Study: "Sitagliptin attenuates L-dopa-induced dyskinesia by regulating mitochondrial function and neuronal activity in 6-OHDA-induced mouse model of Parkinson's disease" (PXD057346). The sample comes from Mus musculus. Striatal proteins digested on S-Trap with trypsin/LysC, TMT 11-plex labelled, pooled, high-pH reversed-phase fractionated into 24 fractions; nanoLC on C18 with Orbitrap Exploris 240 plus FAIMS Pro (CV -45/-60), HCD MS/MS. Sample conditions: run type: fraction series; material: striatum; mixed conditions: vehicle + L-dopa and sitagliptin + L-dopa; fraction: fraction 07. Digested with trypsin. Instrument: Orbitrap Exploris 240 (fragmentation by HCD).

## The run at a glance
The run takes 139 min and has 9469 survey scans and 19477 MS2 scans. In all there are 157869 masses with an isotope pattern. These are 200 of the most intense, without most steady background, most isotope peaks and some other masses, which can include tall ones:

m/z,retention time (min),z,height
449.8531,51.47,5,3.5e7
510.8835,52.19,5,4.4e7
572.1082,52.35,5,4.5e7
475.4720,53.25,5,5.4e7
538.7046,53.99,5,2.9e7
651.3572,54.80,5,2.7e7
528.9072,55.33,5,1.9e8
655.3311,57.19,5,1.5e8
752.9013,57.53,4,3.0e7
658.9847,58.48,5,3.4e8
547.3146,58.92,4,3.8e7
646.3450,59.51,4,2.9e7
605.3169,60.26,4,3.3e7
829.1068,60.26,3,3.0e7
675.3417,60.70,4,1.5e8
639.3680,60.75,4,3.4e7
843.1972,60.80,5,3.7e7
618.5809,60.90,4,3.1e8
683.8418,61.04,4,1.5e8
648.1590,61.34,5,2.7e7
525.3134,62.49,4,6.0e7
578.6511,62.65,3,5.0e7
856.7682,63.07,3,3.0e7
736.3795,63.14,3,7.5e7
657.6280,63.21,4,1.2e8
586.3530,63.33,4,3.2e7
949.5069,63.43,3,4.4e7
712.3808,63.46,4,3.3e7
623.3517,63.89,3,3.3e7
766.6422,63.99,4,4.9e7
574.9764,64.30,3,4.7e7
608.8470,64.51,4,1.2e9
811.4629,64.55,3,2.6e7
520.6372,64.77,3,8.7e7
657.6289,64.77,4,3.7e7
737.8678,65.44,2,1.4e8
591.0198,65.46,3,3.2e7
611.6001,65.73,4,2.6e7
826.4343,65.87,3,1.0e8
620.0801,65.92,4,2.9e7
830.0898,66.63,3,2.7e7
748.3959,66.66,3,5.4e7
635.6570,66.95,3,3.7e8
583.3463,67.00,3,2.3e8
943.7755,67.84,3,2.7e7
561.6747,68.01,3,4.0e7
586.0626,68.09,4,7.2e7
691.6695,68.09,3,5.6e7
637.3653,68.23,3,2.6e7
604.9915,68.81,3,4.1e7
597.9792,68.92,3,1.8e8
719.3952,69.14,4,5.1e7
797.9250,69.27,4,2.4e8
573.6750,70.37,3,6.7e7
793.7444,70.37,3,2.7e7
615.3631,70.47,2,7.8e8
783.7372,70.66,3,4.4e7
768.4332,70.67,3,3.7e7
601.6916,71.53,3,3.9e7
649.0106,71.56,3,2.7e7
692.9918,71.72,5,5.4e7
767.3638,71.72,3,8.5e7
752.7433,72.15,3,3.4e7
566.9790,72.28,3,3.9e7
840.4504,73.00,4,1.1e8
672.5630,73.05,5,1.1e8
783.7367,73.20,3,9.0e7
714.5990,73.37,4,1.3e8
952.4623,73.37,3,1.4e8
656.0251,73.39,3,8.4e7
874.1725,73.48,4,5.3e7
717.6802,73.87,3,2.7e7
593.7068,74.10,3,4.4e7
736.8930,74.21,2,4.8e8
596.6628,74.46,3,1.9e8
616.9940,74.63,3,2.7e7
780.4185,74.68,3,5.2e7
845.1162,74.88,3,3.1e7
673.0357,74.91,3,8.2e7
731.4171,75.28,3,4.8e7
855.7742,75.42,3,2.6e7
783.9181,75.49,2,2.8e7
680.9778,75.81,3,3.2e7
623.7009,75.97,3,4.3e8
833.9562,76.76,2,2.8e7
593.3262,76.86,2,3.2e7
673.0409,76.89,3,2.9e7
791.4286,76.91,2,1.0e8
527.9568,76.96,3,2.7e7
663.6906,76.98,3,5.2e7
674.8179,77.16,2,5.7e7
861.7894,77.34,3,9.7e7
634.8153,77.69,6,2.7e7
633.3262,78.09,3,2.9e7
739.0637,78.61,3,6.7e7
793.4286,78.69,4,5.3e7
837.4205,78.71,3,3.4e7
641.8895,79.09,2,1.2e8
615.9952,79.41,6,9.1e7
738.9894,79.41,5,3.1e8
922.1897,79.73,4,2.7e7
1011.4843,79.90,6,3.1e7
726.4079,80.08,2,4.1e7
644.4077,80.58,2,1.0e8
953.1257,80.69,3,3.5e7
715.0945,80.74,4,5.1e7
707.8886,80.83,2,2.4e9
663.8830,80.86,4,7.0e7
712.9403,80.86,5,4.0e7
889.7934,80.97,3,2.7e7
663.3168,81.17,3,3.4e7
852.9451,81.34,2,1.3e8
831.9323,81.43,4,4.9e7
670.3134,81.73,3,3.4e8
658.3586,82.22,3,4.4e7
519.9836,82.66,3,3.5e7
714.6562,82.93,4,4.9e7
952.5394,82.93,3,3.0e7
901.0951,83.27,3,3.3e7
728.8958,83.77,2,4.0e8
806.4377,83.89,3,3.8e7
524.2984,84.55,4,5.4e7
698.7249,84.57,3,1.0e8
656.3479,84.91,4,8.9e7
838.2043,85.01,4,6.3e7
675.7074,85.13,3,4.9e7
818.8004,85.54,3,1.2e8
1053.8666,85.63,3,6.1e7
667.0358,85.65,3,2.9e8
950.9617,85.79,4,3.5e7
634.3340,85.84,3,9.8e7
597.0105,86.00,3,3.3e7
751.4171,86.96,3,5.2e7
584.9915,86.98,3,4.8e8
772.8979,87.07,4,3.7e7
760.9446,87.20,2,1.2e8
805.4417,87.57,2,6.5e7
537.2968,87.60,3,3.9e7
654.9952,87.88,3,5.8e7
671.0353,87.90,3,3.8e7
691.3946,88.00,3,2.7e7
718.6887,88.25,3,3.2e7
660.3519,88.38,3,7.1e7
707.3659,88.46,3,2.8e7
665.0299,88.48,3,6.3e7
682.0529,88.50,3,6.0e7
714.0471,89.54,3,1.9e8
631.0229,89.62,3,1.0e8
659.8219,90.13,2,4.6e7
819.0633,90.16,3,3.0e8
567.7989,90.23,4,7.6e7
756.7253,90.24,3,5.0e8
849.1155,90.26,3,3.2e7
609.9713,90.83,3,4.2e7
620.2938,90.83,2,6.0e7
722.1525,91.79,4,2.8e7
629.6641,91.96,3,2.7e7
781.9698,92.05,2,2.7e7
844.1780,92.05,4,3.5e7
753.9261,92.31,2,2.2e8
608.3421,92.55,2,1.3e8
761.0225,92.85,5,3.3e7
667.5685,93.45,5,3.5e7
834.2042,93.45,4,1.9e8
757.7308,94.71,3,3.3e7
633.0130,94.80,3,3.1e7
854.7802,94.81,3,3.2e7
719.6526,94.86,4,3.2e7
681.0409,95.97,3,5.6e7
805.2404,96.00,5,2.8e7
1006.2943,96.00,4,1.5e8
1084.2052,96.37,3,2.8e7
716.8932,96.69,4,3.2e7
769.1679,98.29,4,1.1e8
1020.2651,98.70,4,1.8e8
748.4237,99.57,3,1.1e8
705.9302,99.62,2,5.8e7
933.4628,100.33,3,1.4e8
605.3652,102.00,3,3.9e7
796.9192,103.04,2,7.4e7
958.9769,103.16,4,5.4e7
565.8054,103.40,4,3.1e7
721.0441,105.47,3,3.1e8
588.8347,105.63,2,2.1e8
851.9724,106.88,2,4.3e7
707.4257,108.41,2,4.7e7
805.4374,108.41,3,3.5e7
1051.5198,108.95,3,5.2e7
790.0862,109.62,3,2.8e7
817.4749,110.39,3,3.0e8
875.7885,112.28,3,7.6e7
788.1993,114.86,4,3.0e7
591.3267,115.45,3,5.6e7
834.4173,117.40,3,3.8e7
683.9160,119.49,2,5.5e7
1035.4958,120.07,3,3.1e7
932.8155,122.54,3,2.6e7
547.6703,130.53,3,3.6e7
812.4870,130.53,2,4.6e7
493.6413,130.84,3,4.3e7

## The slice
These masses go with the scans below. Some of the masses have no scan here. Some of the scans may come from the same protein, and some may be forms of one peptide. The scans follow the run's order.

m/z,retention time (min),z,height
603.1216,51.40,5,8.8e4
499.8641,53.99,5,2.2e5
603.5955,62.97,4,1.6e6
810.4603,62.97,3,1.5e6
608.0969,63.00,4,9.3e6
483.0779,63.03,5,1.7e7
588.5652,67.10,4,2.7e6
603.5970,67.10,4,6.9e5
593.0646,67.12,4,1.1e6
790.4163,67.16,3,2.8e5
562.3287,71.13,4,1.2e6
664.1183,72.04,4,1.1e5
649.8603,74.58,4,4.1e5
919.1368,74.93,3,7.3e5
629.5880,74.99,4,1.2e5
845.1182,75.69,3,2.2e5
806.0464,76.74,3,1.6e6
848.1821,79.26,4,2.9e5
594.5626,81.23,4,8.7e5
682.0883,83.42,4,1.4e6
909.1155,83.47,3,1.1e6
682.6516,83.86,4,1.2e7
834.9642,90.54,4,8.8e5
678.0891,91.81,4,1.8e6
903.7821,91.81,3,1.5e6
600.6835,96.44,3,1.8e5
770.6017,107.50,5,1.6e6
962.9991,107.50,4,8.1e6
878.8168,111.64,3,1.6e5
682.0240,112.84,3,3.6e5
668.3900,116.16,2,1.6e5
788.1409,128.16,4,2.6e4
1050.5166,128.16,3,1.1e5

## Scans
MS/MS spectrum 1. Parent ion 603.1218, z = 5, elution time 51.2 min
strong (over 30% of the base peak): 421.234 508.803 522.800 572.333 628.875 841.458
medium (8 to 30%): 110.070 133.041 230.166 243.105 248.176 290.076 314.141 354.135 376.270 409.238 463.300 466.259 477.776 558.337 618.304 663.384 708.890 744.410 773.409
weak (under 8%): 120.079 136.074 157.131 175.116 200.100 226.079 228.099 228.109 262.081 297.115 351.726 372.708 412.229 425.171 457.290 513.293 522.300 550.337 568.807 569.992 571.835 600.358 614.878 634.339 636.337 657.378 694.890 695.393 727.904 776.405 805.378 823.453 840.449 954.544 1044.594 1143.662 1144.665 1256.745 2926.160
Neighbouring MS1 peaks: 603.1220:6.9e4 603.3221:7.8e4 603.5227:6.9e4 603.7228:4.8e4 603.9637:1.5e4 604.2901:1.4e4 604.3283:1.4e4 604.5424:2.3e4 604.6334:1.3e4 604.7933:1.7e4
Best candidate: (tmt)-K(tmt)DDGGIVIC(cam)EAQNQALPSGHSK(tmt) (high)
Protein: Cell adhesion molecule 4 (Cadm4, Q8R464)
Annotated peaks: 572.33 = b7^2; 522.80 = b6^2; 841.46 = y6; 628.88 = b8^2; 421.23 = y6^2; 463.30 = y2; 110.07 = imm(H); 466.26 = b5^2; 243.11 = int(QN); 409.24 = b3^2; 376.27 = y1; 133.04 = imm(C(cam)); 230.17 = intact tag; 314.14 = int(AQN); 744.41 = y5; 477.78 = y7^2; 773.41 = b10^2; 708.89 = b9^2; 290.08 = int(C(cam)E); 600.36 = y3; 372.71 = y5^2; 262.08 = int(C(cam)E-CO); 823.45 = y6-H2O; 1144.67 = b7 13C; 1044.59 = b6; 351.73 = b2^2; 412.23 = y6-H2O^2; 657.38 = y4; 1143.66 = b7; 200.10 = int(AQ); 954.54 = y7; 513.29 = y8^2; 634.34 = y10^2; 568.81 = y9-NH3^2; 1256.75 = b8

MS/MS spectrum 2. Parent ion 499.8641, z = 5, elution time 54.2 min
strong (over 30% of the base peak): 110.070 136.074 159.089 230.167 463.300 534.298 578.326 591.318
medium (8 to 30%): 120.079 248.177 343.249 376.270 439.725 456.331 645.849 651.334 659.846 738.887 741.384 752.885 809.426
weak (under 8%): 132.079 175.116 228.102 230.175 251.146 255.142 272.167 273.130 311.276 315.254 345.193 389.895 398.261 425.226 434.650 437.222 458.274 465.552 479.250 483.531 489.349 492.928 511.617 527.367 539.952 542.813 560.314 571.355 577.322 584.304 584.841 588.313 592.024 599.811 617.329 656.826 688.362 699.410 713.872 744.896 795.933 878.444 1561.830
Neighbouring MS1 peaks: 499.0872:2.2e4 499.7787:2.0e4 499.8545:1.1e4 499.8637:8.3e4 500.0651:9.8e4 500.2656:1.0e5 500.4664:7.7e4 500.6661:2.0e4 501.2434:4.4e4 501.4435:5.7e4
Best candidate: (tmt)-ILAGDRPDNHWLHYDSK(tmt) (high)
Protein: Proteasome activator complex subunit 4 (Psme4, Q5SSW2)
Annotated peaks: 110.07 = imm(H); 136.07 = imm(Y); 463.30 = y2; 159.09 = imm(W); 230.17 = intact tag; 534.30 = b8^2; 578.33 = y3; 591.32 = b9^2; 659.85 = b10^2; 741.38 = y4; 343.25 = b1; 376.27 = y1; 809.43 = b12^2; 752.89 = b11^2; 651.33 = b10-NH3^2; 456.33 = b2; 439.73 = y5^2; 878.44 = y5; 251.15 = int(LH); 437.22 = int(HWL); 699.41 = b5; 527.37 = b3; 315.25 = a1; 560.31 = y3-H2O; 539.95 = b12^3

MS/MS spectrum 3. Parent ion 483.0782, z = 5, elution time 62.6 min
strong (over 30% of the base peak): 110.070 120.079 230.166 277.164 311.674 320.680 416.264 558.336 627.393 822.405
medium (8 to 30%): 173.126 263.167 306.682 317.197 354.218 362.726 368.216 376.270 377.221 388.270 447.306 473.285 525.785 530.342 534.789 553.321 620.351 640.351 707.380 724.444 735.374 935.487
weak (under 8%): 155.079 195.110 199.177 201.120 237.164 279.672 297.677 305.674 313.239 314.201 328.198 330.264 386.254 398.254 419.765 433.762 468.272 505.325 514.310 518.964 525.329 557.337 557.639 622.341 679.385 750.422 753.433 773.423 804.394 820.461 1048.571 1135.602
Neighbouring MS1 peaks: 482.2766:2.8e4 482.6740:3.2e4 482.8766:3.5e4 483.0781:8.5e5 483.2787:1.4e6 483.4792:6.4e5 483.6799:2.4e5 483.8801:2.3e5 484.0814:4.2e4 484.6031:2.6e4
Best candidate: (tmt)-SVHSLISDFK(tmt)DPPT(-h2o)AK(tmt) (fairly high)
Protein: Syntaxin-binding protein 1 (Stxbp1, O08599)
Annotated peaks: 320.68 = b4^2; 110.07 = imm(H); 230.17 = intact tag; 416.26 = b2; 277.16 = b3^2; 311.67 = b4-H2O^2; 627.39 = y4; 120.08 = imm(F); 362.73 = y5^2; 368.22 = b5-H2O^2; 620.35 = y13^3; 376.27 = y1; 724.44 = y5; 534.79 = b8^2; 377.22 = b5^2; 735.37 = int(DFK(tmt)D); 640.35 = b4; 473.29 = int(K(tmt)D); 530.34 = y3; 553.32 = b3; 525.79 = b8-H2O^2; 447.31 = y2; 173.13 = int(SL-CO); 317.20 = b1; 388.27 = a2; 707.38 = int(SDFK(tmt)); 753.43 = b5; 622.34 = b4-H2O; 468.27 = b7-H2O^2; 201.12 = int(SL); 433.76 = b6^2; 314.20 = y4^2; 155.08 = int(T(-h2o)A); 195.11 = int(PP); 525.33 = a3; 398.25 = b2-H2O; 773.42 = y10^2; 505.33 = int(FK(tmt))

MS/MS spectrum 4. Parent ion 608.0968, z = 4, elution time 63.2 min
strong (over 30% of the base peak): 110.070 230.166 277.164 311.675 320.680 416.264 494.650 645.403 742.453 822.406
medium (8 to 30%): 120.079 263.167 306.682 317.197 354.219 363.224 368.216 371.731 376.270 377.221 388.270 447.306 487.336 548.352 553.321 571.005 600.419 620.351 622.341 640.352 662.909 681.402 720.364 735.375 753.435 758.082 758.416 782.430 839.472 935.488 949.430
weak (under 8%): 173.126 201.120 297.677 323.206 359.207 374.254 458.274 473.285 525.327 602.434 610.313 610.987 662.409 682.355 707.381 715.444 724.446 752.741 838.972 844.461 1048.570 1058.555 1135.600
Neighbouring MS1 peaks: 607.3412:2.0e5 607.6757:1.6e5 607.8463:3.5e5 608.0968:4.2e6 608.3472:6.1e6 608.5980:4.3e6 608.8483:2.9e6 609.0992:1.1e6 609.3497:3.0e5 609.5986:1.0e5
Relative to scan 3, the neutral mass is about 18.00 Da heavier. The peaks in common include scan 3's b3, b3^2, b4, b4^2, b5, b5^2, y1 and y2. Moved by the same mass, divided by the ion's charge: that scan's y3 to 548.35, y4 to 645.40, y4^2 to 323.21, y5 to 742.45, y5^2 to 371.73.
Best candidate: (tmt)-SVHSLISDFK(tmt)DPPTAK(tmt) (high)
Protein: Syntaxin-binding protein 1 (Stxbp1, O08599)
Annotated peaks: 742.45 = y5; 320.68 = b4^2; 277.16 = b3^2; 110.07 = imm(H); 311.68 = b4-H2O^2; 416.26 = b2; 645.40 = y4; 230.17 = intact tag; 640.35 = b4; 620.35 = int(DFK(tmt)); 548.35 = y3; 553.32 = b3; 447.31 = y2; 782.43 = y10^2; 376.27 = y1; 368.22 = b5-H2O^2; 377.22 = b5^2; 735.38 = int(DFK(tmt)D); 317.20 = b1; 681.40 = y8^2; 622.34 = b4-H2O; 388.27 = a2; 371.73 = y5^2; 839.47 = y6-H2O; 753.44 = b5; 120.08 = imm(F); 838.97 = y11^2; 473.29 = int(K(tmt)D); 844.46 = b11^2; 323.21 = y4^2; 525.33 = a3; 173.13 = int(SL-CO); 1048.57 = y15-NH3^2; 707.38 = int(SDFK(tmt)); 201.12 = int(SL); 724.45 = y5-H2O

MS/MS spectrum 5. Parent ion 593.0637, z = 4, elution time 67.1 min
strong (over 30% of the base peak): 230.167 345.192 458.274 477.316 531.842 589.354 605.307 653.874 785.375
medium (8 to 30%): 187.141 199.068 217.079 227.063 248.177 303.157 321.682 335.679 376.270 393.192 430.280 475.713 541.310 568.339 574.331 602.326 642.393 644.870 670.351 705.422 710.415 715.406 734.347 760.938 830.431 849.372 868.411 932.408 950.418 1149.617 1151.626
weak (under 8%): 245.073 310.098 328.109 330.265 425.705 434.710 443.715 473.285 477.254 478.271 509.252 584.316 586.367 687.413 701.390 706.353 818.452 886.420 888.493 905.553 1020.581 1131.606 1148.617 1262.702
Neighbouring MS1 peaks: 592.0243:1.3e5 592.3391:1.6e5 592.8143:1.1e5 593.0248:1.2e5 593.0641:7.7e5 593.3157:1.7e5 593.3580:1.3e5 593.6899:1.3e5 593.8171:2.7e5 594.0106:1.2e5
Best candidate: (tmt)-DIM(ox)EDTIEDK(tmt)LDTK(tmt) (high)
Protein: Syntaxin-binding protein 1 (Stxbp1, O08599)
Annotated peaks: 653.87 = y7^2; 458.27 = b2; 477.32 = y2; 230.17 = intact tag; 605.31 = b3; 531.84 = y5^2; 589.35 = y6^2; 345.19 = b1; 785.38 = b5-CH4SO; 849.37 = b5; 644.87 = y7-H2O^2; 710.42 = y8^2; 932.41 = b6-H2O; 950.42 = b6; 430.28 = a2; 376.27 = y1; 602.33 = int(EDK(tmt)); 541.31 = b3-CH4SO; 705.42 = y4; 734.35 = b4; 760.94 = y9^2; 670.35 = b4-CH4SO; 715.41 = int(IEDK(tmt)); 217.08 = int(DT); 574.33 = y3-H2O; 227.06 = int(ED-H2O); 199.07 = int(DT-H2O); 586.37 = int(DK(tmt)L); 701.39 = int(DK(tmt)LD); 584.32 = int(EDK(tmt)-H2O); 886.42 = b6-CH4SO; 473.29 = int(DK(tmt)); 818.45 = y10^2; 706.35 = a4; 245.07 = int(ED); 687.41 = y4-H2O

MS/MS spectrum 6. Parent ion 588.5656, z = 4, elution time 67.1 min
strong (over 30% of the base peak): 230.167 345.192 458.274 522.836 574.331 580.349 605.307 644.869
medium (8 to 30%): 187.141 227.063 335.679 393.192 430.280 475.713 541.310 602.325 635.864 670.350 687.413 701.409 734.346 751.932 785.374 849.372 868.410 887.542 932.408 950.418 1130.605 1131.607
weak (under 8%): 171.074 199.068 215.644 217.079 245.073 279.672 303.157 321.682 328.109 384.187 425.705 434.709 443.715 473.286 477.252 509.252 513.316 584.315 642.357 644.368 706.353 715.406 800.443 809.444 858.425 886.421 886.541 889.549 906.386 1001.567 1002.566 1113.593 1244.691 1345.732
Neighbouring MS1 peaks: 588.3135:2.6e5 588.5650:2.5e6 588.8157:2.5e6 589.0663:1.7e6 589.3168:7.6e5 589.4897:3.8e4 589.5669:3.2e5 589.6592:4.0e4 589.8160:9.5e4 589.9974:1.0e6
Relative to scan 5, this peptide measures about 17.99 Da lighter. Shared peaks include that scan's b1, b2, b3, b4, b5 and b6. Moved by the same mass, divided by the ion's charge: that scan's y5^2 to 522.84, y6^2 to 580.35, y7^2 to 644.87, y8^2 to 701.41, y9^2 to 751.93.
Best candidate: (tmt)-DIM(ox)EDTIEDK(tmt)LDT(-h2o)K(tmt) (low); or (tmt)-DIM(ox)EDTIEDK(tmt)LD(-h2o)TK(tmt) (very low)
Protein: Syntaxin-binding protein 1 (Stxbp1, O08599)
Annotated peaks for the first candidate: 644.87 = y7^2; 458.27 = b2; 522.84 = y5^2; 574.33 = y3; 605.31 = b3; 230.17 = intact tag; 580.35 = y6^2; 345.19 = b1; 785.37 = b5-CH4SO; 701.41 = y8^2; 687.41 = y4; 849.37 = b5; 950.42 = b6; 430.28 = a2; 751.93 = y9^2; 734.35 = b4; 635.86 = y7-H2O^2; 602.33 = int(EDK(tmt)); 932.41 = b6-H2O; 541.31 = b3-CH4SO; 670.35 = b4-CH4SO; 227.06 = int(ED-H2O); 715.41 = int(IEDK(tmt)); 217.08 = int(DT); 199.07 = int(DT(-h2o)); 886.42 = b6-CH4SO; 473.29 = int(DK(tmt)); 809.44 = y10^2; 584.32 = int(EDK(tmt)-H2O); 706.35 = a4; 245.07 = int(ED); 800.44 = y10-H2O^2; 171.07 = int(DT(-h2o)-CO)

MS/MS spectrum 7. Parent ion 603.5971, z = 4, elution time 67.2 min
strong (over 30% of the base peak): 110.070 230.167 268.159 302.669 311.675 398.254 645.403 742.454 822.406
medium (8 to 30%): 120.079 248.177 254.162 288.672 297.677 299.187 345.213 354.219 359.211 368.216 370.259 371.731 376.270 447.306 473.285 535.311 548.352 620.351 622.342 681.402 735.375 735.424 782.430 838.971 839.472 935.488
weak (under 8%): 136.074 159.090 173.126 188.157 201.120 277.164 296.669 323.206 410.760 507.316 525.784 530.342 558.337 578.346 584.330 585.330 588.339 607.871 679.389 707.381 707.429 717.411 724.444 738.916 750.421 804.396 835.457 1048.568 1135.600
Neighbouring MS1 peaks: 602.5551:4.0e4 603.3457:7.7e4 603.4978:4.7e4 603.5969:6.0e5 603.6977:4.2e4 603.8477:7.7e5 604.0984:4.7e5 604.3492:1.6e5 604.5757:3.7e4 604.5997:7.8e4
Against scan 4, the neutral mass is about 18.00 Da lighter. Shared peaks include scan 4's y3, y4, y4^2, y5, y5^2, y8^2, y10^2 and y11^2. Moved by the same mass, divided by the ion's charge: that scan's b3 to 535.31, b3^2 to 268.16, b4 to 622.34, b4^2 to 311.68, b5 to 735.42.
Best candidate: (tmt)-S(-h2o)VHSLISDFK(tmt)DPPTAK(tmt) (fairly high)
Protein: Syntaxin-binding protein 1 (Stxbp1, O08599)
Annotated peaks: 742.45 = y5; 311.68 = b4^2; 302.67 = b4-H2O^2; 268.16 = b3^2; 110.07 = imm(H); 230.17 = intact tag; 645.40 = y4; 398.25 = b2; 622.34 = b4; 548.35 = y3; 535.31 = b3; 620.35 = int(DFK(tmt)); 447.31 = y2; 782.43 = y10^2; 359.21 = b5-H2O^2; 376.27 = y1; 368.22 = b5^2; 120.08 = imm(F); 735.38 = int(DFK(tmt)D); 299.19 = b1; 371.73 = y5^2; 681.40 = y8^2; 735.42 = b5; 370.26 = a2; 839.47 = y6-H2O; 473.29 = int(K(tmt)D); 838.97 = y11^2; 707.38 = int(SDFK(tmt)); 173.13 = int(SL-CO); 323.21 = y4^2; 835.46 = b11^2; 738.92 = y9^2; 724.44 = y5-H2O; 607.87 = y7^2; 717.41 = b5-H2O; 1048.57 = y15-NH3^2; 201.12 = int(SL); 507.32 = a3; 525.78 = b8^2; 530.34 = y3-H2O; 707.43 = a5

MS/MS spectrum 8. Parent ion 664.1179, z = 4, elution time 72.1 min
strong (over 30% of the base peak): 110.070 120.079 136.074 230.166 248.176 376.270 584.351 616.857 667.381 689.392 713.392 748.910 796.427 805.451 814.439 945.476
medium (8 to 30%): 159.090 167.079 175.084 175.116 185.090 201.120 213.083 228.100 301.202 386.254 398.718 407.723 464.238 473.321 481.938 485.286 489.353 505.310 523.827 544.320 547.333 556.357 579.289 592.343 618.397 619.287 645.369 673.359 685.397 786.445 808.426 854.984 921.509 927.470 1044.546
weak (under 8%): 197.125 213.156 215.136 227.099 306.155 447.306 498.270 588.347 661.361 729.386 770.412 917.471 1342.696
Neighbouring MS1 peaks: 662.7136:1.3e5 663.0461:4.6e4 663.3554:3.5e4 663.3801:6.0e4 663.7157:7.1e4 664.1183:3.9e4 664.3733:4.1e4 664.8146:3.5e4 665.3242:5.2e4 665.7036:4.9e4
Best candidate: (tmt)-APSVETMVLYTGEK(tmt)PSEK(tmt) (high)
Protein: Large ribosomal subunit protein bL32m (Mrpl32, Q9DCI9)
Annotated peaks: 230.17 = intact tag; 689.39 = y4; 748.91 = y9^2; 376.27 = y1; 814.44 = b6; 136.07 = imm(Y); 667.38 = y8^2; 796.43 = b6-H2O; 713.39 = b5; 945.48 = b7; 616.86 = y7^2; 805.45 = y10^2; 584.35 = b4; 505.31 = y2; 523.83 = y5^2; 786.45 = a6; 592.34 = y3; 1044.55 = b8; 301.20 = b1; 185.09 = int(PS); 645.37 = int(TGEK(tmt)); 544.32 = int(GEK(tmt)); 854.98 = y11^2; 485.29 = b3; 556.36 = a4; 685.40 = a5; 927.47 = b7-H2O; 167.08 = int(PS-H2O); 213.16 = int(VL); 588.35 = y6^2

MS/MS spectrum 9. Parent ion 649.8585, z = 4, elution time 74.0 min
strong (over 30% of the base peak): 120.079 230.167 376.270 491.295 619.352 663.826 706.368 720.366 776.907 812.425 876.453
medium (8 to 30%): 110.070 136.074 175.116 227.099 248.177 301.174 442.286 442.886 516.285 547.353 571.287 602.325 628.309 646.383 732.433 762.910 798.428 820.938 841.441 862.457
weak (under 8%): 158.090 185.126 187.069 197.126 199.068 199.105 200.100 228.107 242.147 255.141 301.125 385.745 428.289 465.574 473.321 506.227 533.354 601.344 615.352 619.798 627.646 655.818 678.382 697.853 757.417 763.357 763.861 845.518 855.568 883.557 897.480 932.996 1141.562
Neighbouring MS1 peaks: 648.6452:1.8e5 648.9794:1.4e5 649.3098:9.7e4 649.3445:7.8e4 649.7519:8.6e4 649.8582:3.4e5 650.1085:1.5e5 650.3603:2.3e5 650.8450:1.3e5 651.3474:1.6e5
Best candidate: YRGEYK(tmt)DNALLAQLIQDK(tmt) (high)
Protein: Syntaxin-binding protein 1 (Stxbp1, O08599)
Annotated peaks: 619.35 = y3; 720.37 = b10^2; 663.83 = b9^2; 776.91 = b11^2; 876.45 = b13^2; 376.27 = y1; 812.43 = b12^2; 491.30 = y2; 230.17 = intact tag; 571.29 = b7^2; 628.31 = b8^2; 732.43 = y4; 602.33 = y3-NH3; 136.07 = imm(Y); 301.17 = y3-H2O^2; 442.89 = b9^3; 242.15 = int(QL); 845.52 = y5; 200.10 = int(AQ); 933.00 = b14^2; 601.34 = y3-H2O; 185.13 = int(AL); 506.23 = b4; 1141.56 = b7; 187.07 = int(GE); 619.80 = b8-NH3^2

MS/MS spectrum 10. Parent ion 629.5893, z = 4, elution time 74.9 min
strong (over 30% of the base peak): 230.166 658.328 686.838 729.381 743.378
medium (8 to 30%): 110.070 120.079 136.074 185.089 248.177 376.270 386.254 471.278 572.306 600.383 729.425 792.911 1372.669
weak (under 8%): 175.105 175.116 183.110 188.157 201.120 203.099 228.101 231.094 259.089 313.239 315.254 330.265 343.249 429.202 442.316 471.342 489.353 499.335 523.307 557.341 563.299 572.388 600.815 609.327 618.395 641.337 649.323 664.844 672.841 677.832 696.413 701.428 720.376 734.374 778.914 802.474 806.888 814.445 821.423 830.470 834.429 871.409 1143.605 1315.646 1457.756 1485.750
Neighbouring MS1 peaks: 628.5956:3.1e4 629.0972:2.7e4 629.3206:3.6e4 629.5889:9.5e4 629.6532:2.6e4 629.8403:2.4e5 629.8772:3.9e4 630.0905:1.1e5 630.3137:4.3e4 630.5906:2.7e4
Best candidate: (tmt)-IVDRIDSDGDGLVTT(-h2o)EELK(tmt) (very low); or (tmt)-IVDRIDSDGDGLVT(-h2o)TEELK(tmt) (very low); or (tmt)-IVDRIDSDGDGLVTTE(-h2o)ELK(tmt) (very low); or (tmt)-IVDRIDSDGDGLVTTEE(-h2o)LK(tmt) (very low)
Protein: Reticulocalbin-1 (Rcn1, Q05186)
Annotated peaks for the first candidate: 686.84 = b11^2; 230.17 = intact tag; 743.38 = b12^2; 658.33 = b10^2; 600.38 = y3-H2O; 572.31 = b8^2; 376.27 = y1; 471.28 = b6^2; 792.91 = b13^2; 729.43 = y4-H2O; 185.09 = int(TT(-h2o)); 1372.67 = b11; 557.34 = b3; 834.43 = b14-H2O^2; 677.83 = b11-H2O^2; 343.25 = b1; 471.34 = y2-H2O; 600.82 = b9^2; 231.09 = int(EE-CO); 201.12 = int(VT); 830.47 = y5; 1143.61 = b8; 734.37 = b12-H2O^2; 1315.65 = b10; 1485.75 = b12; 649.32 = b10-H2O^2; 618.40 = y3; 563.30 = b8-H2O^2; 315.25 = a1; 442.32 = b2; 489.35 = y2; 1457.76 = a12; 696.41 = b4-NH3; 259.09 = int(EE); 183.11 = int(VT-H2O)

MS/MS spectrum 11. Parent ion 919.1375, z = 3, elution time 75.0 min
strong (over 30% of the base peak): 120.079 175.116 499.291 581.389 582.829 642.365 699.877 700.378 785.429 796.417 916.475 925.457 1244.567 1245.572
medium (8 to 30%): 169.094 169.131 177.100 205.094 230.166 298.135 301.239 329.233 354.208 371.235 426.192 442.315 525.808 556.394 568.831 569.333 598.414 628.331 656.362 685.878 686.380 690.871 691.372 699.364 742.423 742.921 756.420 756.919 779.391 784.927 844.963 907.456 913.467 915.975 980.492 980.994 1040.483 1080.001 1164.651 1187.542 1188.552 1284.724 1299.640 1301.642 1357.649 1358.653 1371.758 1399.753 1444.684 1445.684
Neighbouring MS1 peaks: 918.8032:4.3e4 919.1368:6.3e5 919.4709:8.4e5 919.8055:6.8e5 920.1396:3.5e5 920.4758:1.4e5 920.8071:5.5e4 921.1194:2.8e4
Best candidate: (tmt)-VLRPPGGGSNFSLGFDEPAEQPVR (high)
Protein: Jupiter microtubule associated homolog 1 (Jpt1, P97825)
Annotated peaks: 796.42 = y7; 700.38 = b12^2 13C; 925.46 = y8; 120.08 = imm(F); 1245.57 = y11 13C; 1244.57 = y11; 699.88 = b12^2; 916.48 = b16^2 13C; 582.83 = b10^2; 499.29 = y4; 581.39 = b3-NH3; 175.12 = y1; 785.43 = b14^2 13C; 354.21 = y3-NH3; 656.36 = b11^2; 230.17 = intact tag; 1040.48 = y9; 915.98 = b16^2; 691.37 = b12-H2O^2 13C; 371.24 = y3; 690.87 = b12-H2O^2; 784.93 = b14^2; 980.99 = b17^2 13C; 907.46 = y8-H2O; 329.23 = b1; 426.19 = int(PAEQ); 1445.68 = y13 13C; 298.14 = int(EPA); 1164.65 = b10; 1188.55 = y10 13C; 1358.65 = y12 13C; 756.92 = b13^2 13C; 598.41 = b3; 1444.68 = y13; 628.33 = y5; 169.09 = int(PA); 1187.54 = y10; 1357.65 = y12; 699.36 = y6; 756.42 = b13^2; 779.39 = y7-NH3; 525.81 = b9^2; 301.24 = a1; 980.49 = b17^2; 177.10 = int(GF-CO); 205.09 = int(GF); 442.32 = b2; 913.47 = precursor-NH3^3

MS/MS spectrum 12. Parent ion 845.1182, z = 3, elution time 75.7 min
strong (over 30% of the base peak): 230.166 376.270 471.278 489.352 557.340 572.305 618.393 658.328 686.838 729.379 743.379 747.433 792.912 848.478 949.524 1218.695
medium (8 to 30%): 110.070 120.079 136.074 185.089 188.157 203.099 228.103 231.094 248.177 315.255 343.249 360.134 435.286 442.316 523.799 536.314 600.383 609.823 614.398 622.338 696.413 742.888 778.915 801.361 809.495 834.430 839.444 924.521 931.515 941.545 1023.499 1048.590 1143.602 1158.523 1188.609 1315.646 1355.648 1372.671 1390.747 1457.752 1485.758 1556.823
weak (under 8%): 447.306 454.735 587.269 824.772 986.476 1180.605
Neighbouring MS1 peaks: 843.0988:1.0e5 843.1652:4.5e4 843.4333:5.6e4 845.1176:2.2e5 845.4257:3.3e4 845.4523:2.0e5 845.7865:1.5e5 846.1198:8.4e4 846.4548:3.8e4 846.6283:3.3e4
Best candidate: (tmt)-IVDRIDSDGDGLVTTEELK(tmt) (high)
Protein: Reticulocalbin-1 (Rcn1, Q05186)
Annotated peaks: 658.33 = b10^2; 572.31 = b8^2; 230.17 = intact tag; 949.52 = y6; 376.27 = y1; 471.28 = b6^2; 743.38 = b12^2; 489.35 = y2; 686.84 = b11^2; 618.39 = y3; 848.48 = y5; 747.43 = y4; 557.34 = b3; 792.91 = b13^2; 1218.70 = y9; 1315.65 = b10; 1048.59 = y7; 941.55 = b6; 696.41 = b4-NH3; 1143.60 = b8; 1372.67 = b11; 1485.76 = b12; 343.25 = b1; 442.32 = b2; 809.50 = b5-NH3; 315.26 = a1; 1457.75 = a12; 1390.75 = y11; 1355.65 = b11-NH3; 834.43 = b14-H2O^2; 924.52 = b6-NH3; 185.09 = int(TT-H2O); 600.38 = y3-H2O; 231.09 = int(TE); 203.10 = int(TT); 931.52 = y6-H2O; 839.44 = precursor-NH3^3; 360.13 = int(TEE)

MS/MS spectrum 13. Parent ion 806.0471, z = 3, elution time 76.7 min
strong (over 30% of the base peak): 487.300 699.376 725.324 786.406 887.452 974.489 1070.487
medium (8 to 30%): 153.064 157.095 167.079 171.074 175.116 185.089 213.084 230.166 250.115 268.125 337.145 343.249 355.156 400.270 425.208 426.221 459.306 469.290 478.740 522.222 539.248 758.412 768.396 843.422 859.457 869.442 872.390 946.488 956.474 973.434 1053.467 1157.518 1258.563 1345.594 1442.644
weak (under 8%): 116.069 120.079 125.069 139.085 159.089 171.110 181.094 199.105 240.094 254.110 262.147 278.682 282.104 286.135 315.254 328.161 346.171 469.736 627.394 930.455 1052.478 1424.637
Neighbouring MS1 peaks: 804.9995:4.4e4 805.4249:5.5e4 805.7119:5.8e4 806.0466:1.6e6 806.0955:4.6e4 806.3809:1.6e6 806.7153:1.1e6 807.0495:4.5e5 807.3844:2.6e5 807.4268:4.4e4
Best candidate: (tmt)-LGSPDSTSPSTSPTFWNYSR (high)
Protein: Transmembrane protein 209 (Tmem209, Q8BRG8)
Annotated peaks: 699.38 = b5; 487.30 = b3; 1070.49 = y8; 786.41 = b6; 974.49 = b8; 725.32 = y5; 887.45 = b7; 1442.64 = y12; 1157.52 = y9; 946.49 = a8; 768.40 = b6-H2O; 872.39 = y6; 956.47 = b8-H2O; 869.44 = b7-H2O; 157.10 = int(SP-CO); 973.43 = y7; 185.09 = int(SP); 859.46 = a7; 268.13 = int(TSP-H2O); 230.17 = intact tag; 213.08 = int(PD); 1345.59 = y11; 539.25 = y4; 1258.56 = y10; 343.25 = b1; 167.08 = int(SP-H2O); 175.12 = y1; 400.27 = b2; 459.31 = a3; 469.29 = b3-H2O; 758.41 = a6; 522.22 = y4-NH3; 1053.47 = y8-NH3; 425.21 = y3; 262.15 = y2; 328.16 = int(PTF-H2O); 171.11 = int(PT-CO); 181.09 = int(PT-H2O); 120.08 = imm(F); 199.11 = int(PT); 315.25 = a1; 159.09 = imm(W); 1052.48 = y8-H2O; 346.17 = int(PTF); 286.14 = int(TSP); 1424.64 = y12-H2O

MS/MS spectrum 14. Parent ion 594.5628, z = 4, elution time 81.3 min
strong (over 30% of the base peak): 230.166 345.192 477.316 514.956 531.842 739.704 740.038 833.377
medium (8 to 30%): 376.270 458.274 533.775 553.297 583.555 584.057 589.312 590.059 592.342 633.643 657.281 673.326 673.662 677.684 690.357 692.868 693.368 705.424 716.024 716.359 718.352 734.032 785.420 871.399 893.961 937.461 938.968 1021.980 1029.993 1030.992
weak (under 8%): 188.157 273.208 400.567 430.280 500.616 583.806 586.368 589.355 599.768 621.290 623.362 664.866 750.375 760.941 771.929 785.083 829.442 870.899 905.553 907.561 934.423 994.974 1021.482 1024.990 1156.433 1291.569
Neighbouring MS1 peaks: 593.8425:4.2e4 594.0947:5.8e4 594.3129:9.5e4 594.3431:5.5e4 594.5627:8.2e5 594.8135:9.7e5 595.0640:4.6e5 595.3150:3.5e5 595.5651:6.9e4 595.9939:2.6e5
Compared with scan 5, this peptide measures about 6.00 Da heavier. Recurring here: scan 5's b1, b2, y1, y2, y4, y5^2 and y6^2.
Best candidate: (tmt)-DIMEDTIEDK(tmt)LDTK(tmt) with a sodium ion in place of a proton (+21.982 Da) (unlocalised) (fairly high)
Protein: Syntaxin-binding protein 1 (Stxbp1, O08599)
Annotated peaks: 833.38 = b5; 230.17 = intact tag; 477.32 = y2; 514.96 = y9^3; 531.84 = y5^2; 345.19 = b1; 458.27 = b2; 589.31 = b3; 718.35 = b4; 677.68 = y13^3; 553.30 = y10^3; 376.27 = y1; 705.42 = y4; 590.06 = precursor-H2O^4; 893.96 = y11^2; 690.36 = a4; 592.34 = y3; 589.36 = y6^2; 430.28 = a2; 586.37 = int(DK(tmt)L); 664.87 = y7^2; 934.42 = b6; 829.44 = y10^2; 771.93 = y9^2

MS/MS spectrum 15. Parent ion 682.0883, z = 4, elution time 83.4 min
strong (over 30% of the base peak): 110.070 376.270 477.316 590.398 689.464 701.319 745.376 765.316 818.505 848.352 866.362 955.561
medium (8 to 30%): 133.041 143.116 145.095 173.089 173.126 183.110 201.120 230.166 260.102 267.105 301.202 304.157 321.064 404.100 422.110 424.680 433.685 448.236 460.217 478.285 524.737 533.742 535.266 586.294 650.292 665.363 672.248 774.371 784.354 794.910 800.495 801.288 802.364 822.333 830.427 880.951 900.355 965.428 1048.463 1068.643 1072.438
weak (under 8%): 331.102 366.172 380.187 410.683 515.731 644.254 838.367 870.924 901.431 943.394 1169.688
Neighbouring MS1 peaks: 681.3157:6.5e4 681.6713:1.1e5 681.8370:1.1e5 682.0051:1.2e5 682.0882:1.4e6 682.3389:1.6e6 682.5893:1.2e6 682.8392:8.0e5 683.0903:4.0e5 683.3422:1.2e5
Best candidate: (tmt)-AM(ox)SDDTVTAVC(cam)C(cam)TLHEVITK(tmt) (high)
Protein: Catenin delta-2 (Ctnnd2, O35927)
Annotated peaks: 866.36 = b6; 477.32 = y2; 590.40 = y3; 765.32 = b5; 818.51 = y5; 689.46 = y4; 955.56 = y6; 848.35 = b6-H2O; 701.32 = b5-CH4SO; 376.27 = y1; 110.07 = imm(H); 745.38 = y10^2; 650.29 = b4; 802.36 = b6-CH4SO; 230.17 = intact tag; 448.24 = b2; 586.29 = b4-CH4SO; 173.09 = int(TA); 965.43 = b7; 145.10 = int(TA-CO); 794.91 = y11^2; 478.29 = y6^2; 880.95 = y13^2; 267.11 = int(HE); 1068.64 = y7; 422.11 = int(C(cam)C(cam)T); 133.04 = imm(C(cam)); 665.36 = y9^2; 830.43 = y12^2; 535.27 = b3; 301.20 = b1; 404.10 = int(C(cam)C(cam)T-H2O); 260.10 = int(VC(cam)); 183.11 = int(TV-H2O); 800.50 = y5-H2O; 321.06 = int(C(cam)C(cam)); 173.13 = int(TV-CO); 201.12 = int(TV); 1048.46 = b8-H2O; 901.43 = b7-CH4SO; 366.17 = int(HEV); 838.37 = a6; 1169.69 = y8; 380.19 = int(LHE)

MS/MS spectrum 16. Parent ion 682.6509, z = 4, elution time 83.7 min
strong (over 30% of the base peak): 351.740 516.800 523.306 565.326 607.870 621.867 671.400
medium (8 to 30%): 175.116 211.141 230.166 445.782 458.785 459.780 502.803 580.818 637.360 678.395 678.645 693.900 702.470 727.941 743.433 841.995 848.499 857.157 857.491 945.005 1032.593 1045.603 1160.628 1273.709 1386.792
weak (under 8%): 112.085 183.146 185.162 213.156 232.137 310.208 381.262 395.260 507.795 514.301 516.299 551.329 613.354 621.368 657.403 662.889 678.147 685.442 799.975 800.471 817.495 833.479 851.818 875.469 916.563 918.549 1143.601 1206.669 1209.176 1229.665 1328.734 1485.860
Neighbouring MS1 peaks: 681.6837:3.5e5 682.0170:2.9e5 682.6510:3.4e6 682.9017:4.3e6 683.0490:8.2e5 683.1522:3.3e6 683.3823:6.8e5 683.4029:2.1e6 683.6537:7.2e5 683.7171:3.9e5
Best candidate: (tmt)-TK(tmt)TENPLVLIDEVDK(tmt)IGR (high)
Protein: Lon protease homolog, mitochondrial (Lonp1, Q8CGK3)
Annotated peaks: 516.80 = b5^2; 621.87 = b7^2; 671.40 = b8^2; 523.31 = y7^2; 565.33 = b6^2; 351.74 = y4^2; 459.78 = b4^2; 230.17 = intact tag; 693.90 = y10^2; 1160.63 = y8; 727.94 = b9^2; 743.43 = y11^2; 1386.79 = y10; 1032.59 = b5; 1273.71 = y9; 848.50 = y13^2; 637.36 = y9^2; 458.79 = y6^2; 702.47 = y4; 678.40 = precursor-NH3^4; 211.14 = int(PL); 175.12 = y1; 678.65 = precursor-NH3^4 13C; 1045.60 = y7; 842.00 = b11^2; 580.82 = y8^2; 1485.86 = y11; 800.47 = y5-NH3; 183.15 = int(PL-CO); 310.21 = int(PLV); 817.50 = y5; 1143.60 = y8-NH3; 514.30 = y7-H2O^2; 916.56 = y6; 613.35 = b7-NH3^2; 833.48 = b11-NH3^2; 799.98 = y12^2; 918.55 = b4; 232.14 = y2; 685.44 = y4-NH3; 395.26 = b3^2; 662.89 = b8-NH3^2; 112.09 = imm(R-NH3); 185.16 = int(LV-CO); 213.16 = int(LV); 507.80 = b5-H2O^2; 678.15 = precursor-H2O^4

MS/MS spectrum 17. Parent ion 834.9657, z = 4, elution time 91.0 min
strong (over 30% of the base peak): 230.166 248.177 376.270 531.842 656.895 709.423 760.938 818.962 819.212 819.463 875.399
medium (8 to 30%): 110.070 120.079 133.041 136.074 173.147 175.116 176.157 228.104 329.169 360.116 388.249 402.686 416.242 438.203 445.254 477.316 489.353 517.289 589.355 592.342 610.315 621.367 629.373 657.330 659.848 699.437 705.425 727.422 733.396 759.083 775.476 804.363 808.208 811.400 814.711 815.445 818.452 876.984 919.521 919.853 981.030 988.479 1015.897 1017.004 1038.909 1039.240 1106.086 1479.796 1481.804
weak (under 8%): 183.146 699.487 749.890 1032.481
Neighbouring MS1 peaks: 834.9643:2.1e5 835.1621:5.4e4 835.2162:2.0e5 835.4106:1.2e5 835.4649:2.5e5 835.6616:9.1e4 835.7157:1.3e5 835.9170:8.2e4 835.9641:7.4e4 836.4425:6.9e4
Compared with scan 5, the neutral mass is about 967.61 Da heavier. The peaks in common include scan 5's y1, y2, y4, y5^2, y6^2, y9^2 and y10^2.
Best candidate: (tmt)-WTPIIK(tmt)DIM(ox)EDTIEDK(tmt)LDTK(tmt) (high)
Protein: Syntaxin-binding protein 1 (Stxbp1, O08599)
Annotated peaks: 230.17 = intact tag; 819.21 = precursor-CH4SO^4 13C; 819.46 = precursor-CH4SO^4 13C2; 818.96 = precursor-CH4SO^4; 376.27 = y1; 760.94 = y9^2; 531.84 = y5^2; 656.90 = b7^2; 477.32 = y2; 517.29 = b2; 416.24 = b1; 733.40 = int(K(tmt)DIM(ox)); 705.43 = y4; 592.34 = y3; 388.25 = a1; 589.36 = y6^2; 818.45 = y10^2; 727.42 = b4
Probably co-isolated: (tmt)-SQPDM(ox)AIM(ox)AVNSFVK(tmt)DC(cam)EDPNPLIR (4+, m/z 835.16): 175.12 = y1; 445.25 = b2; 657.33 = b4; 709.42 = y6; 804.36 = b5; 875.40 = b6; 988.48 = b7

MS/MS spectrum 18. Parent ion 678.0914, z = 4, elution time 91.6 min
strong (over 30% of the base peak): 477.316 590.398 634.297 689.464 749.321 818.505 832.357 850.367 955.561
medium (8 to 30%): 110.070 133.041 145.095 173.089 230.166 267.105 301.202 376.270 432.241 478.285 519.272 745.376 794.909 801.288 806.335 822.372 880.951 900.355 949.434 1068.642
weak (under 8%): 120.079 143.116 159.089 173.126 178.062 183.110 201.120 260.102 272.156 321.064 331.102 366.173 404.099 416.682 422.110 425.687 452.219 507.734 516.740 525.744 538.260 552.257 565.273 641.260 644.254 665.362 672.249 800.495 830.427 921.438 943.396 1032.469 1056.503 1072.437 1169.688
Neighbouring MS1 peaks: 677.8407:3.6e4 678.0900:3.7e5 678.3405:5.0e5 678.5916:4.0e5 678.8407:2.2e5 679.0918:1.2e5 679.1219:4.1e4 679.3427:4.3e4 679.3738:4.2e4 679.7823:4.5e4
Compared with scan 15, this peptide measures about 15.99 Da lighter. The peaks in common include that scan's y6^2, y7, y8, y9^2, y10^2, y11^2, y12^2 and y13^2. Moved by the same mass: that scan's b2 to 432.24, b3 to 519.27, b4 to 634.30, b5 to 749.32, b6 to 850.37.
Best candidate: (tmt)-AMSDDTVTAVC(cam)C(cam)TLHEVITK(tmt) (high)
Protein: Catenin delta-2 (Ctnnd2, O35927)
Annotated peaks: 749.32 = b5; 850.37 = b6; 477.32 = y2; 590.40 = y3; 832.36 = b6-H2O; 818.51 = y5; 689.46 = y4; 955.56 = y6; 634.30 = b4; 376.27 = y1; 110.07 = imm(H); 230.17 = intact tag; 745.38 = y10^2; 432.24 = b2; 173.09 = int(TA); 794.91 = y11^2; 880.95 = y13^2; 949.43 = b7; 478.29 = y6^2; 145.10 = int(TA-CO); 822.37 = a6; 519.27 = b3; 301.20 = b1; 133.04 = imm(C(cam)); 267.11 = int(HE); 1068.64 = y7; 183.11 = int(TV-H2O); 404.10 = int(C(cam)C(cam)T-H2O); 422.11 = int(C(cam)C(cam)T); 665.36 = y9^2; 1032.47 = b8-H2O; 321.06 = int(C(cam)C(cam)); 830.43 = y12^2; 201.12 = int(TV); 173.13 = int(TV-CO); 921.44 = a7; 1169.69 = y8; 800.50 = y5-H2O; 260.10 = int(VC(cam)); 366.17 = int(HEV); 272.16 = int(VTA)

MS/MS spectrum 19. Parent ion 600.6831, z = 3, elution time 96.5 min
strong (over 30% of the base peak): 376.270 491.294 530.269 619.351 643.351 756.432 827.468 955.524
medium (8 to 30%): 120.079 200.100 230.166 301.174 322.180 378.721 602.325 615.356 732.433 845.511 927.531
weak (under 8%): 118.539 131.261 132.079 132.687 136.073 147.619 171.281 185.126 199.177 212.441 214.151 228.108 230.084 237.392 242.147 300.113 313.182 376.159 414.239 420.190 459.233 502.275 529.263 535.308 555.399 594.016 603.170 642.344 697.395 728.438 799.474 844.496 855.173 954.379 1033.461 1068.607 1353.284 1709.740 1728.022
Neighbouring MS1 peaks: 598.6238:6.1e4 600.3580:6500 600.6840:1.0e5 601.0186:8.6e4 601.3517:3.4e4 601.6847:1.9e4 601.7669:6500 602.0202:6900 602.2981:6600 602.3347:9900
Compared with scan 9, this peptide measures about 796.38 Da lighter. The peaks in common include scan 9's y1, y2, y3, y4 and y5.
Best candidate: (tmt)-DNALLAQLIQDK(tmt) (high)
Protein: Syntaxin-binding protein 1 (Stxbp1, O08599)
Annotated peaks: 643.35 = b4; 619.35 = y3; 756.43 = b5; 376.27 = y1; 530.27 = b3; 827.47 = b6; 955.52 = b7; 491.29 = y2; 732.43 = y4; 230.17 = intact tag; 602.33 = y3-NH3; 615.36 = a4; 200.10 = int(AQ); 845.51 = y5; 301.17 = y3-H2O^2; 927.53 = a7; 1068.61 = b8; 502.28 = a3; 459.23 = b2; 799.47 = a6; 728.44 = a5; 185.13 = int(AL); 242.15 = int(QL); 313.18 = int(LAQ); 214.15 = int(QL-CO)

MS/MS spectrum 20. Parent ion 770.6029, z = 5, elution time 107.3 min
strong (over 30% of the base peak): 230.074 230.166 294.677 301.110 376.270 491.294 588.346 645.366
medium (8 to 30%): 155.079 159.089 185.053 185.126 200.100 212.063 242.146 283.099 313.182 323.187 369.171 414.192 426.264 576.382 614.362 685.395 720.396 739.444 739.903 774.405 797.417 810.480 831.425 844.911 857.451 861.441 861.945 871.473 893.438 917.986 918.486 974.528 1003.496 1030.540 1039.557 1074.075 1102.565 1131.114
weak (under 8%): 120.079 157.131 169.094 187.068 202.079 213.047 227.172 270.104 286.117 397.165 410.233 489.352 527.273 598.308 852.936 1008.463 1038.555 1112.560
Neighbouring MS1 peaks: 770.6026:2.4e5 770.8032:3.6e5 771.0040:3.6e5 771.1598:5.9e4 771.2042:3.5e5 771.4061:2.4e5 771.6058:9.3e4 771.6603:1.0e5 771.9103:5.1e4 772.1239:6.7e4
Best candidate: DNALLAQLIQDK(tmt)LDAYK(tmt)ADDPTM(ox)GEGPDK(tmt) (fairly high)
Protein: Syntaxin-binding protein 1 (Stxbp1, O08599)
Annotated peaks: 230.07 = b2; 301.11 = b3; 645.37 = y4; 376.27 = y1; 588.35 = y3; 491.29 = y2; 294.68 = y3^2; 230.17 = intact tag; 831.43 = y6; 313.18 = int(LAQ); 323.19 = y4^2; 414.19 = b4; 200.10 = int(AQ); 155.08 = int(GP); 426.26 = int(LLAQ); 283.10 = b3-H2O; 917.99 = b15-NH3^2; 185.13 = int(AL); 242.15 = int(QL); 212.06 = b2-H2O; 774.41 = y5; 1112.56 = y9-CH4SO; 270.10 = int(GPD); 397.17 = b4-NH3; 527.27 = b5; 187.07 = int(DA); 157.13 = int(AL-CO); 202.08 = a2; 213.05 = b2-NH3; 598.31 = b6; 227.17 = int(LL)

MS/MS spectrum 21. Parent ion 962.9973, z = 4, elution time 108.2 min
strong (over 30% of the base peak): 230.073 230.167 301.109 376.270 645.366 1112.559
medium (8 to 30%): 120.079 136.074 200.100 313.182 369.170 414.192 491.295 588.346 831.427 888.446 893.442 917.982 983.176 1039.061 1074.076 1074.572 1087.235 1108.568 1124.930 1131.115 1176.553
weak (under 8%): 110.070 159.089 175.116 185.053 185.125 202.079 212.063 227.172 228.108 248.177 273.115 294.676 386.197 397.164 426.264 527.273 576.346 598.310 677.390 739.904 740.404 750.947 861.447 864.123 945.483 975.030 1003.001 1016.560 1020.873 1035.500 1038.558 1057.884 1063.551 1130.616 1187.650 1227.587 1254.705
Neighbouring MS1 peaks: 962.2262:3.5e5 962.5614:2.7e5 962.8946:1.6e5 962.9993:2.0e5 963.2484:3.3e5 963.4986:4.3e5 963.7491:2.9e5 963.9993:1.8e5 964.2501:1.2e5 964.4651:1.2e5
The same neutral mass as scan 20, at another charge. The peaks in common include scan 20's b5, b6, y1, y2, y3, y3^2, y4 and y6.
Best candidate: DNALLAQLIQDK(tmt)LDAYK(tmt)ADDPTM(ox)GEGPDK(tmt) (fairly high)
Protein: Syntaxin-binding protein 1 (Stxbp1, O08599)
Annotated peaks: 301.11 = b3; 230.07 = b2; 376.27 = y1; 230.17 = intact tag; 645.37 = y4; 1112.56 = y9-CH4SO; 414.19 = b4; 588.35 = y3; 831.43 = y6; 1176.55 = y9; 313.18 = int(LAQ); 200.10 = int(AQ); 491.30 = y2; 136.07 = imm(Y); 202.08 = a2; 527.27 = b5; 397.16 = b4-NH3; 1227.59 = y10-CH4SO; 273.12 = a3; 185.13 = int(AL); 426.26 = int(LLAQ); 294.68 = y3^2; 227.17 = int(LL); 386.20 = a4; 212.06 = b2-H2O; 598.31 = b6

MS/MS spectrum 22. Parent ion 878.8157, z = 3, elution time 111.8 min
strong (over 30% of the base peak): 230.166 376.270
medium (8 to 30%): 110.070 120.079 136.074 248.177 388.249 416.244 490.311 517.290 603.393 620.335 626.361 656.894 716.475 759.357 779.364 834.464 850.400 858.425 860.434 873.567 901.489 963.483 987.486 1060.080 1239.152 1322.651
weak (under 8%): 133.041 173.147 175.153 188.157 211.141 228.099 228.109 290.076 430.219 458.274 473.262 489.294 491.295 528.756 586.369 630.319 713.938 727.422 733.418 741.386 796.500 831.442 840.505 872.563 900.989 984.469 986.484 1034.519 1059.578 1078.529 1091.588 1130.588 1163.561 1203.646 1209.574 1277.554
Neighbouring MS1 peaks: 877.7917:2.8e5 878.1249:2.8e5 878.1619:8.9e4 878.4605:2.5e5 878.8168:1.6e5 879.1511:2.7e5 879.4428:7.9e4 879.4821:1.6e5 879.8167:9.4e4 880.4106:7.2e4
Compared with scan 17, this peptide measures about 702.41 Da lighter. Recurring here: that scan's b1, b2, b4, b7^2 and y1.
Best candidate: (tmt)-WTPIIK(tmt)DIMEDTIEDK(tmt) (high)
Protein: Syntaxin-binding protein 1 (Stxbp1, O08599)
Annotated peaks: 230.17 = intact tag; 376.27 = y1; 656.89 = b7^2; 517.29 = b2; 416.24 = b1; 834.46 = y5; 1060.08 = y14^2 13C; 620.34 = y3; 901.49 = b11^2 13C; 388.25 = a1; 1322.65 = y9; 491.30 = y2; 1059.58 = y14^2; 1209.57 = y8; 796.50 = int(PIIK(tmt)D); 900.99 = b11^2; 1078.53 = y7; 733.42 = y4; 489.29 = a2; 727.42 = b4; 840.51 = b5; 586.37 = int(IK(tmt)D)

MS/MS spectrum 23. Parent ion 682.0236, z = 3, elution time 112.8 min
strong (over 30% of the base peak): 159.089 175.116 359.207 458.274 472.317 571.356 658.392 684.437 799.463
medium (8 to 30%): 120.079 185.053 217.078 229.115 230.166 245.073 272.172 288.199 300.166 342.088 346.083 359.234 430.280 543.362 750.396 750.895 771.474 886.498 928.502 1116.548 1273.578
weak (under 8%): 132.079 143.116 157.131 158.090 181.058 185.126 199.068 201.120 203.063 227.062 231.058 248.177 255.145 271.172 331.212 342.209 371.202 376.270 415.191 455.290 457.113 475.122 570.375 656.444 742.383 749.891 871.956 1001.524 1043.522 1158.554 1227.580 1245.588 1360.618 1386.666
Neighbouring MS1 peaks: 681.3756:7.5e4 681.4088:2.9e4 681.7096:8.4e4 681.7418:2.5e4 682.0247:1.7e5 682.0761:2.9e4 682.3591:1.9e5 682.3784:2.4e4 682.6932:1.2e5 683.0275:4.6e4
Best candidate: (tmt)-EVLLDEDDDLWIALR (high)
Protein: Syntaxin-binding protein 1 (Stxbp1, O08599)
Annotated peaks: 571.36 = b3; 458.27 = b2; 799.46 = b5; 658.39 = y5; 159.09 = imm(W); 472.32 = y4; 359.21 = b1; 684.44 = b4; 175.12 = y1; 771.47 = y6; 359.23 = y3; 886.50 = y7; 346.08 = int(DDD); 430.28 = a2; 230.17 = intact tag; 1273.58 = b9; 1116.55 = y9; 928.50 = b6; 543.36 = a3; 300.17 = int(LW); 272.17 = int(LW-CO); 217.08 = int(DE-CO); 229.12 = int(LD); 245.07 = int(DE); 288.20 = y2; 231.06 = int(DD); 1001.52 = y8; 185.13 = int(IA); 271.17 = y2-NH3; 201.12 = int(LD-CO); 331.21 = a1; 342.21 = y3-NH3; 157.13 = int(IA-CO); 656.44 = a4; 158.09 = y1-NH3; 371.20 = int(WIA); 1245.59 = y10; 203.06 = int(DD-CO); 415.19 = int(DLW); 1227.58 = y10-H2O; 1360.62 = y11; 455.29 = y4-NH3; 1386.67 = b10; 1158.55 = b8; 227.06 = int(DE-H2O); 1043.52 = b7; 475.12 = int(DEDD)

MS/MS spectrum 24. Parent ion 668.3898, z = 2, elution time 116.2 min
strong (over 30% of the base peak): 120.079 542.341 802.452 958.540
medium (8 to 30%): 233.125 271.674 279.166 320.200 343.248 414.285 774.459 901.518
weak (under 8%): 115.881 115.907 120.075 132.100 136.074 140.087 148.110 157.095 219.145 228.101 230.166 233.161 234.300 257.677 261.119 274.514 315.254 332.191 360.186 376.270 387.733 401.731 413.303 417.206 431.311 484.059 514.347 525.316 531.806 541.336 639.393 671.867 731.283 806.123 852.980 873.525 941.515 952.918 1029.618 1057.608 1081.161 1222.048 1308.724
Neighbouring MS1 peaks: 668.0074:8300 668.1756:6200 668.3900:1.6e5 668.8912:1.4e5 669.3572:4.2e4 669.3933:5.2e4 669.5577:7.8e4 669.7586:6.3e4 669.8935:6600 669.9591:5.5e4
Best candidate: (tmt)-LAQPYVGVFL (high)
Protein: Lon protease homolog, mitochondrial (Lonp1, Q8CGK3)
Annotated peaks: 542.34 = b3; 120.08 = imm(F); 958.54 = b7; 802.45 = b5; 414.29 = b2; 279.17 = y2; 774.46 = a5; 233.13 = int(PY-CO); 901.52 = b6; 343.25 = b1; 514.35 = a3; 230.17 = intact tag; 873.53 = a6; 261.12 = int(PY); 315.25 = a1; 639.39 = b4; 1057.61 = b8; 360.19 = int(PYV); 132.10 = y1; 157.10 = int(VG); 525.32 = b3-NH3; 136.07 = imm(Y); 417.21 = int(PYVG); 941.52 = b7-NH3; 1029.62 = a8

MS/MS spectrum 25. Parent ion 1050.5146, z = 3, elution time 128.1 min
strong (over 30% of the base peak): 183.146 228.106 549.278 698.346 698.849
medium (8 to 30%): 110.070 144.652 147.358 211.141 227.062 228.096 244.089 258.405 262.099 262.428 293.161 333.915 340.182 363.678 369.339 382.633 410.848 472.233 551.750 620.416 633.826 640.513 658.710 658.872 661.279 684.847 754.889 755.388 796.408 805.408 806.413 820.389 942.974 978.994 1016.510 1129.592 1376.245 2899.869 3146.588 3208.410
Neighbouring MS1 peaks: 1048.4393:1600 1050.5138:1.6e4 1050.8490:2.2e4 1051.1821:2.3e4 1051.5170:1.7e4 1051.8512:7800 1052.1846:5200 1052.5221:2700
Best candidate: (tmt)-GFDPSSPVLHELTFQAMSYDLLPIEN (fairly high)
Protein: Syntaxin-binding protein 1 (Stxbp1, O08599)
Annotated peaks: 549.28 = b3; 183.15 = int(LP-CO); 698.85 = b11^2 13C; 698.35 = b11^2; 472.23 = y4; 1016.51 = b8; 1129.59 = b9; 755.39 = b12^2 13C; 754.89 = b12^2; 244.09 = y2-H2O; 110.07 = imm(H); 820.39 = b6; 633.83 = b10^2; 211.14 = int(LP); 942.97 = b15^2; 262.10 = y2; 805.41 = b13^2; 340.18 = int(PIE)

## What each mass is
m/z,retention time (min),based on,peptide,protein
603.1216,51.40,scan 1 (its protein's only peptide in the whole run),(tmt)-K(tmt)DDGGIVIC(cam)EAQNQALPSGHSK(tmt),Cadm4 (rests on one peptide)
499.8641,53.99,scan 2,(tmt)-ILAGDRPDNHWLHYDSK(tmt),Psme4
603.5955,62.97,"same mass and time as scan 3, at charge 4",(tmt)-SVHSLISDFK(tmt)DPPT(-h2o)AK(tmt),Stxbp1
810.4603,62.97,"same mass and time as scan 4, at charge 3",(tmt)-SVHSLISDFK(tmt)DPPTAK(tmt),Stxbp1
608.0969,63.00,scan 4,(tmt)-SVHSLISDFK(tmt)DPPTAK(tmt),Stxbp1
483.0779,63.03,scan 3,(tmt)-SVHSLISDFK(tmt)DPPT(-h2o)AK(tmt),Stxbp1
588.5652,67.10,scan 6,(tmt)-DIM(ox)EDTIEDK(tmt)LDT(-h2o)K(tmt) (site uncertain),Stxbp1
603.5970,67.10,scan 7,(tmt)-S(-h2o)VHSLISDFK(tmt)DPPTAK(tmt),Stxbp1
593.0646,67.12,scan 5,(tmt)-DIM(ox)EDTIEDK(tmt)LDTK(tmt),Stxbp1
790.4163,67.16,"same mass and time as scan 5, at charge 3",(tmt)-DIM(ox)EDTIEDK(tmt)LDTK(tmt),Stxbp1
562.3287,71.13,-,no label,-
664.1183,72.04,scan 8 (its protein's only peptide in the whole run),(tmt)-APSVETMVLYTGEK(tmt)PSEK(tmt),Mrpl32 (rests on one peptide)
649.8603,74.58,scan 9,YRGEYK(tmt)DNALLAQLIQDK(tmt),Stxbp1
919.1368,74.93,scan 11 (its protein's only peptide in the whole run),(tmt)-VLRPPGGGSNFSLGFDEPAEQPVR,Jpt1 (rests on one peptide)
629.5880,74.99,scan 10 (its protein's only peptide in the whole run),(tmt)-IVDRIDSDGDGLVTT(-h2o)EELK(tmt) (site uncertain),Rcn1 (rests on one peptide)
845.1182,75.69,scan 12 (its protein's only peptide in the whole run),(tmt)-IVDRIDSDGDGLVTTEELK(tmt),Rcn1 (rests on one peptide)
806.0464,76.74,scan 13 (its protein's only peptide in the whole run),(tmt)-LGSPDSTSPSTSPTFWNYSR,Tmem209 (rests on one peptide)
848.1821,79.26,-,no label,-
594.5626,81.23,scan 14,(tmt)-DIMEDTIEDK(tmt)LDTK(tmt) with a sodium ion in place of a proton (+21.982 Da); the site is not settled,Stxbp1
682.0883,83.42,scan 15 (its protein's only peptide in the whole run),(tmt)-AM(ox)SDDTVTAVC(cam)C(cam)TLHEVITK(tmt),Ctnnd2 (rests on one peptide)
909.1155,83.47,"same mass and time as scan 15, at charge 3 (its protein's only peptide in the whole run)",(tmt)-AM(ox)SDDTVTAVC(cam)C(cam)TLHEVITK(tmt),Ctnnd2 (rests on one peptide)
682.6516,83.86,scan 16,(tmt)-TK(tmt)TENPLVLIDEVDK(tmt)IGR,Lonp1
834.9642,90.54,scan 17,(tmt)-WTPIIK(tmt)DIM(ox)EDTIEDK(tmt)LDTK(tmt),Stxbp1
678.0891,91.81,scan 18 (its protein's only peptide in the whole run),(tmt)-AMSDDTVTAVC(cam)C(cam)TLHEVITK(tmt),Ctnnd2 (rests on one peptide)
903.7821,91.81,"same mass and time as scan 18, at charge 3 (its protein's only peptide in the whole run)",(tmt)-AMSDDTVTAVC(cam)C(cam)TLHEVITK(tmt),Ctnnd2 (rests on one peptide)
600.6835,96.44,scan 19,(tmt)-DNALLAQLIQDK(tmt),Stxbp1
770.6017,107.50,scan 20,DNALLAQLIQDK(tmt)LDAYK(tmt)ADDPTM(ox)GEGPDK(tmt),Stxbp1
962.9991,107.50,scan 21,DNALLAQLIQDK(tmt)LDAYK(tmt)ADDPTM(ox)GEGPDK(tmt),Stxbp1
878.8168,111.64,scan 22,(tmt)-WTPIIK(tmt)DIMEDTIEDK(tmt),Stxbp1
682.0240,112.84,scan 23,(tmt)-EVLLDEDDDLWIALR,Stxbp1
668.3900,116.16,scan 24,(tmt)-LAQPYVGVFL,Lonp1
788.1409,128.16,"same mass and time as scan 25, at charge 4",(tmt)-GFDPSSPVLHELTFQAMSYDLLPIEN,Stxbp1
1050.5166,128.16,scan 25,(tmt)-GFDPSSPVLHELTFQAMSYDLLPIEN,Stxbp1

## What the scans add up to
- Scans 3, 4, 5, 6, 7, 9, 14, 17, 19, 20, 21, 22, 23 and 25: 9 peptides of Syntaxin-binding protein 1 (Stxbp1, O08599). These scans cover residues 83-98, 191-225, 236-261, 278-292 and 478-497 of its 594 residues.
- Scans 16 and 24: 2 peptides of Lon protease homolog, mitochondrial (Lonp1, Q8CGK3). These scans cover residues 147-156 and 569-586 of its 949 residues.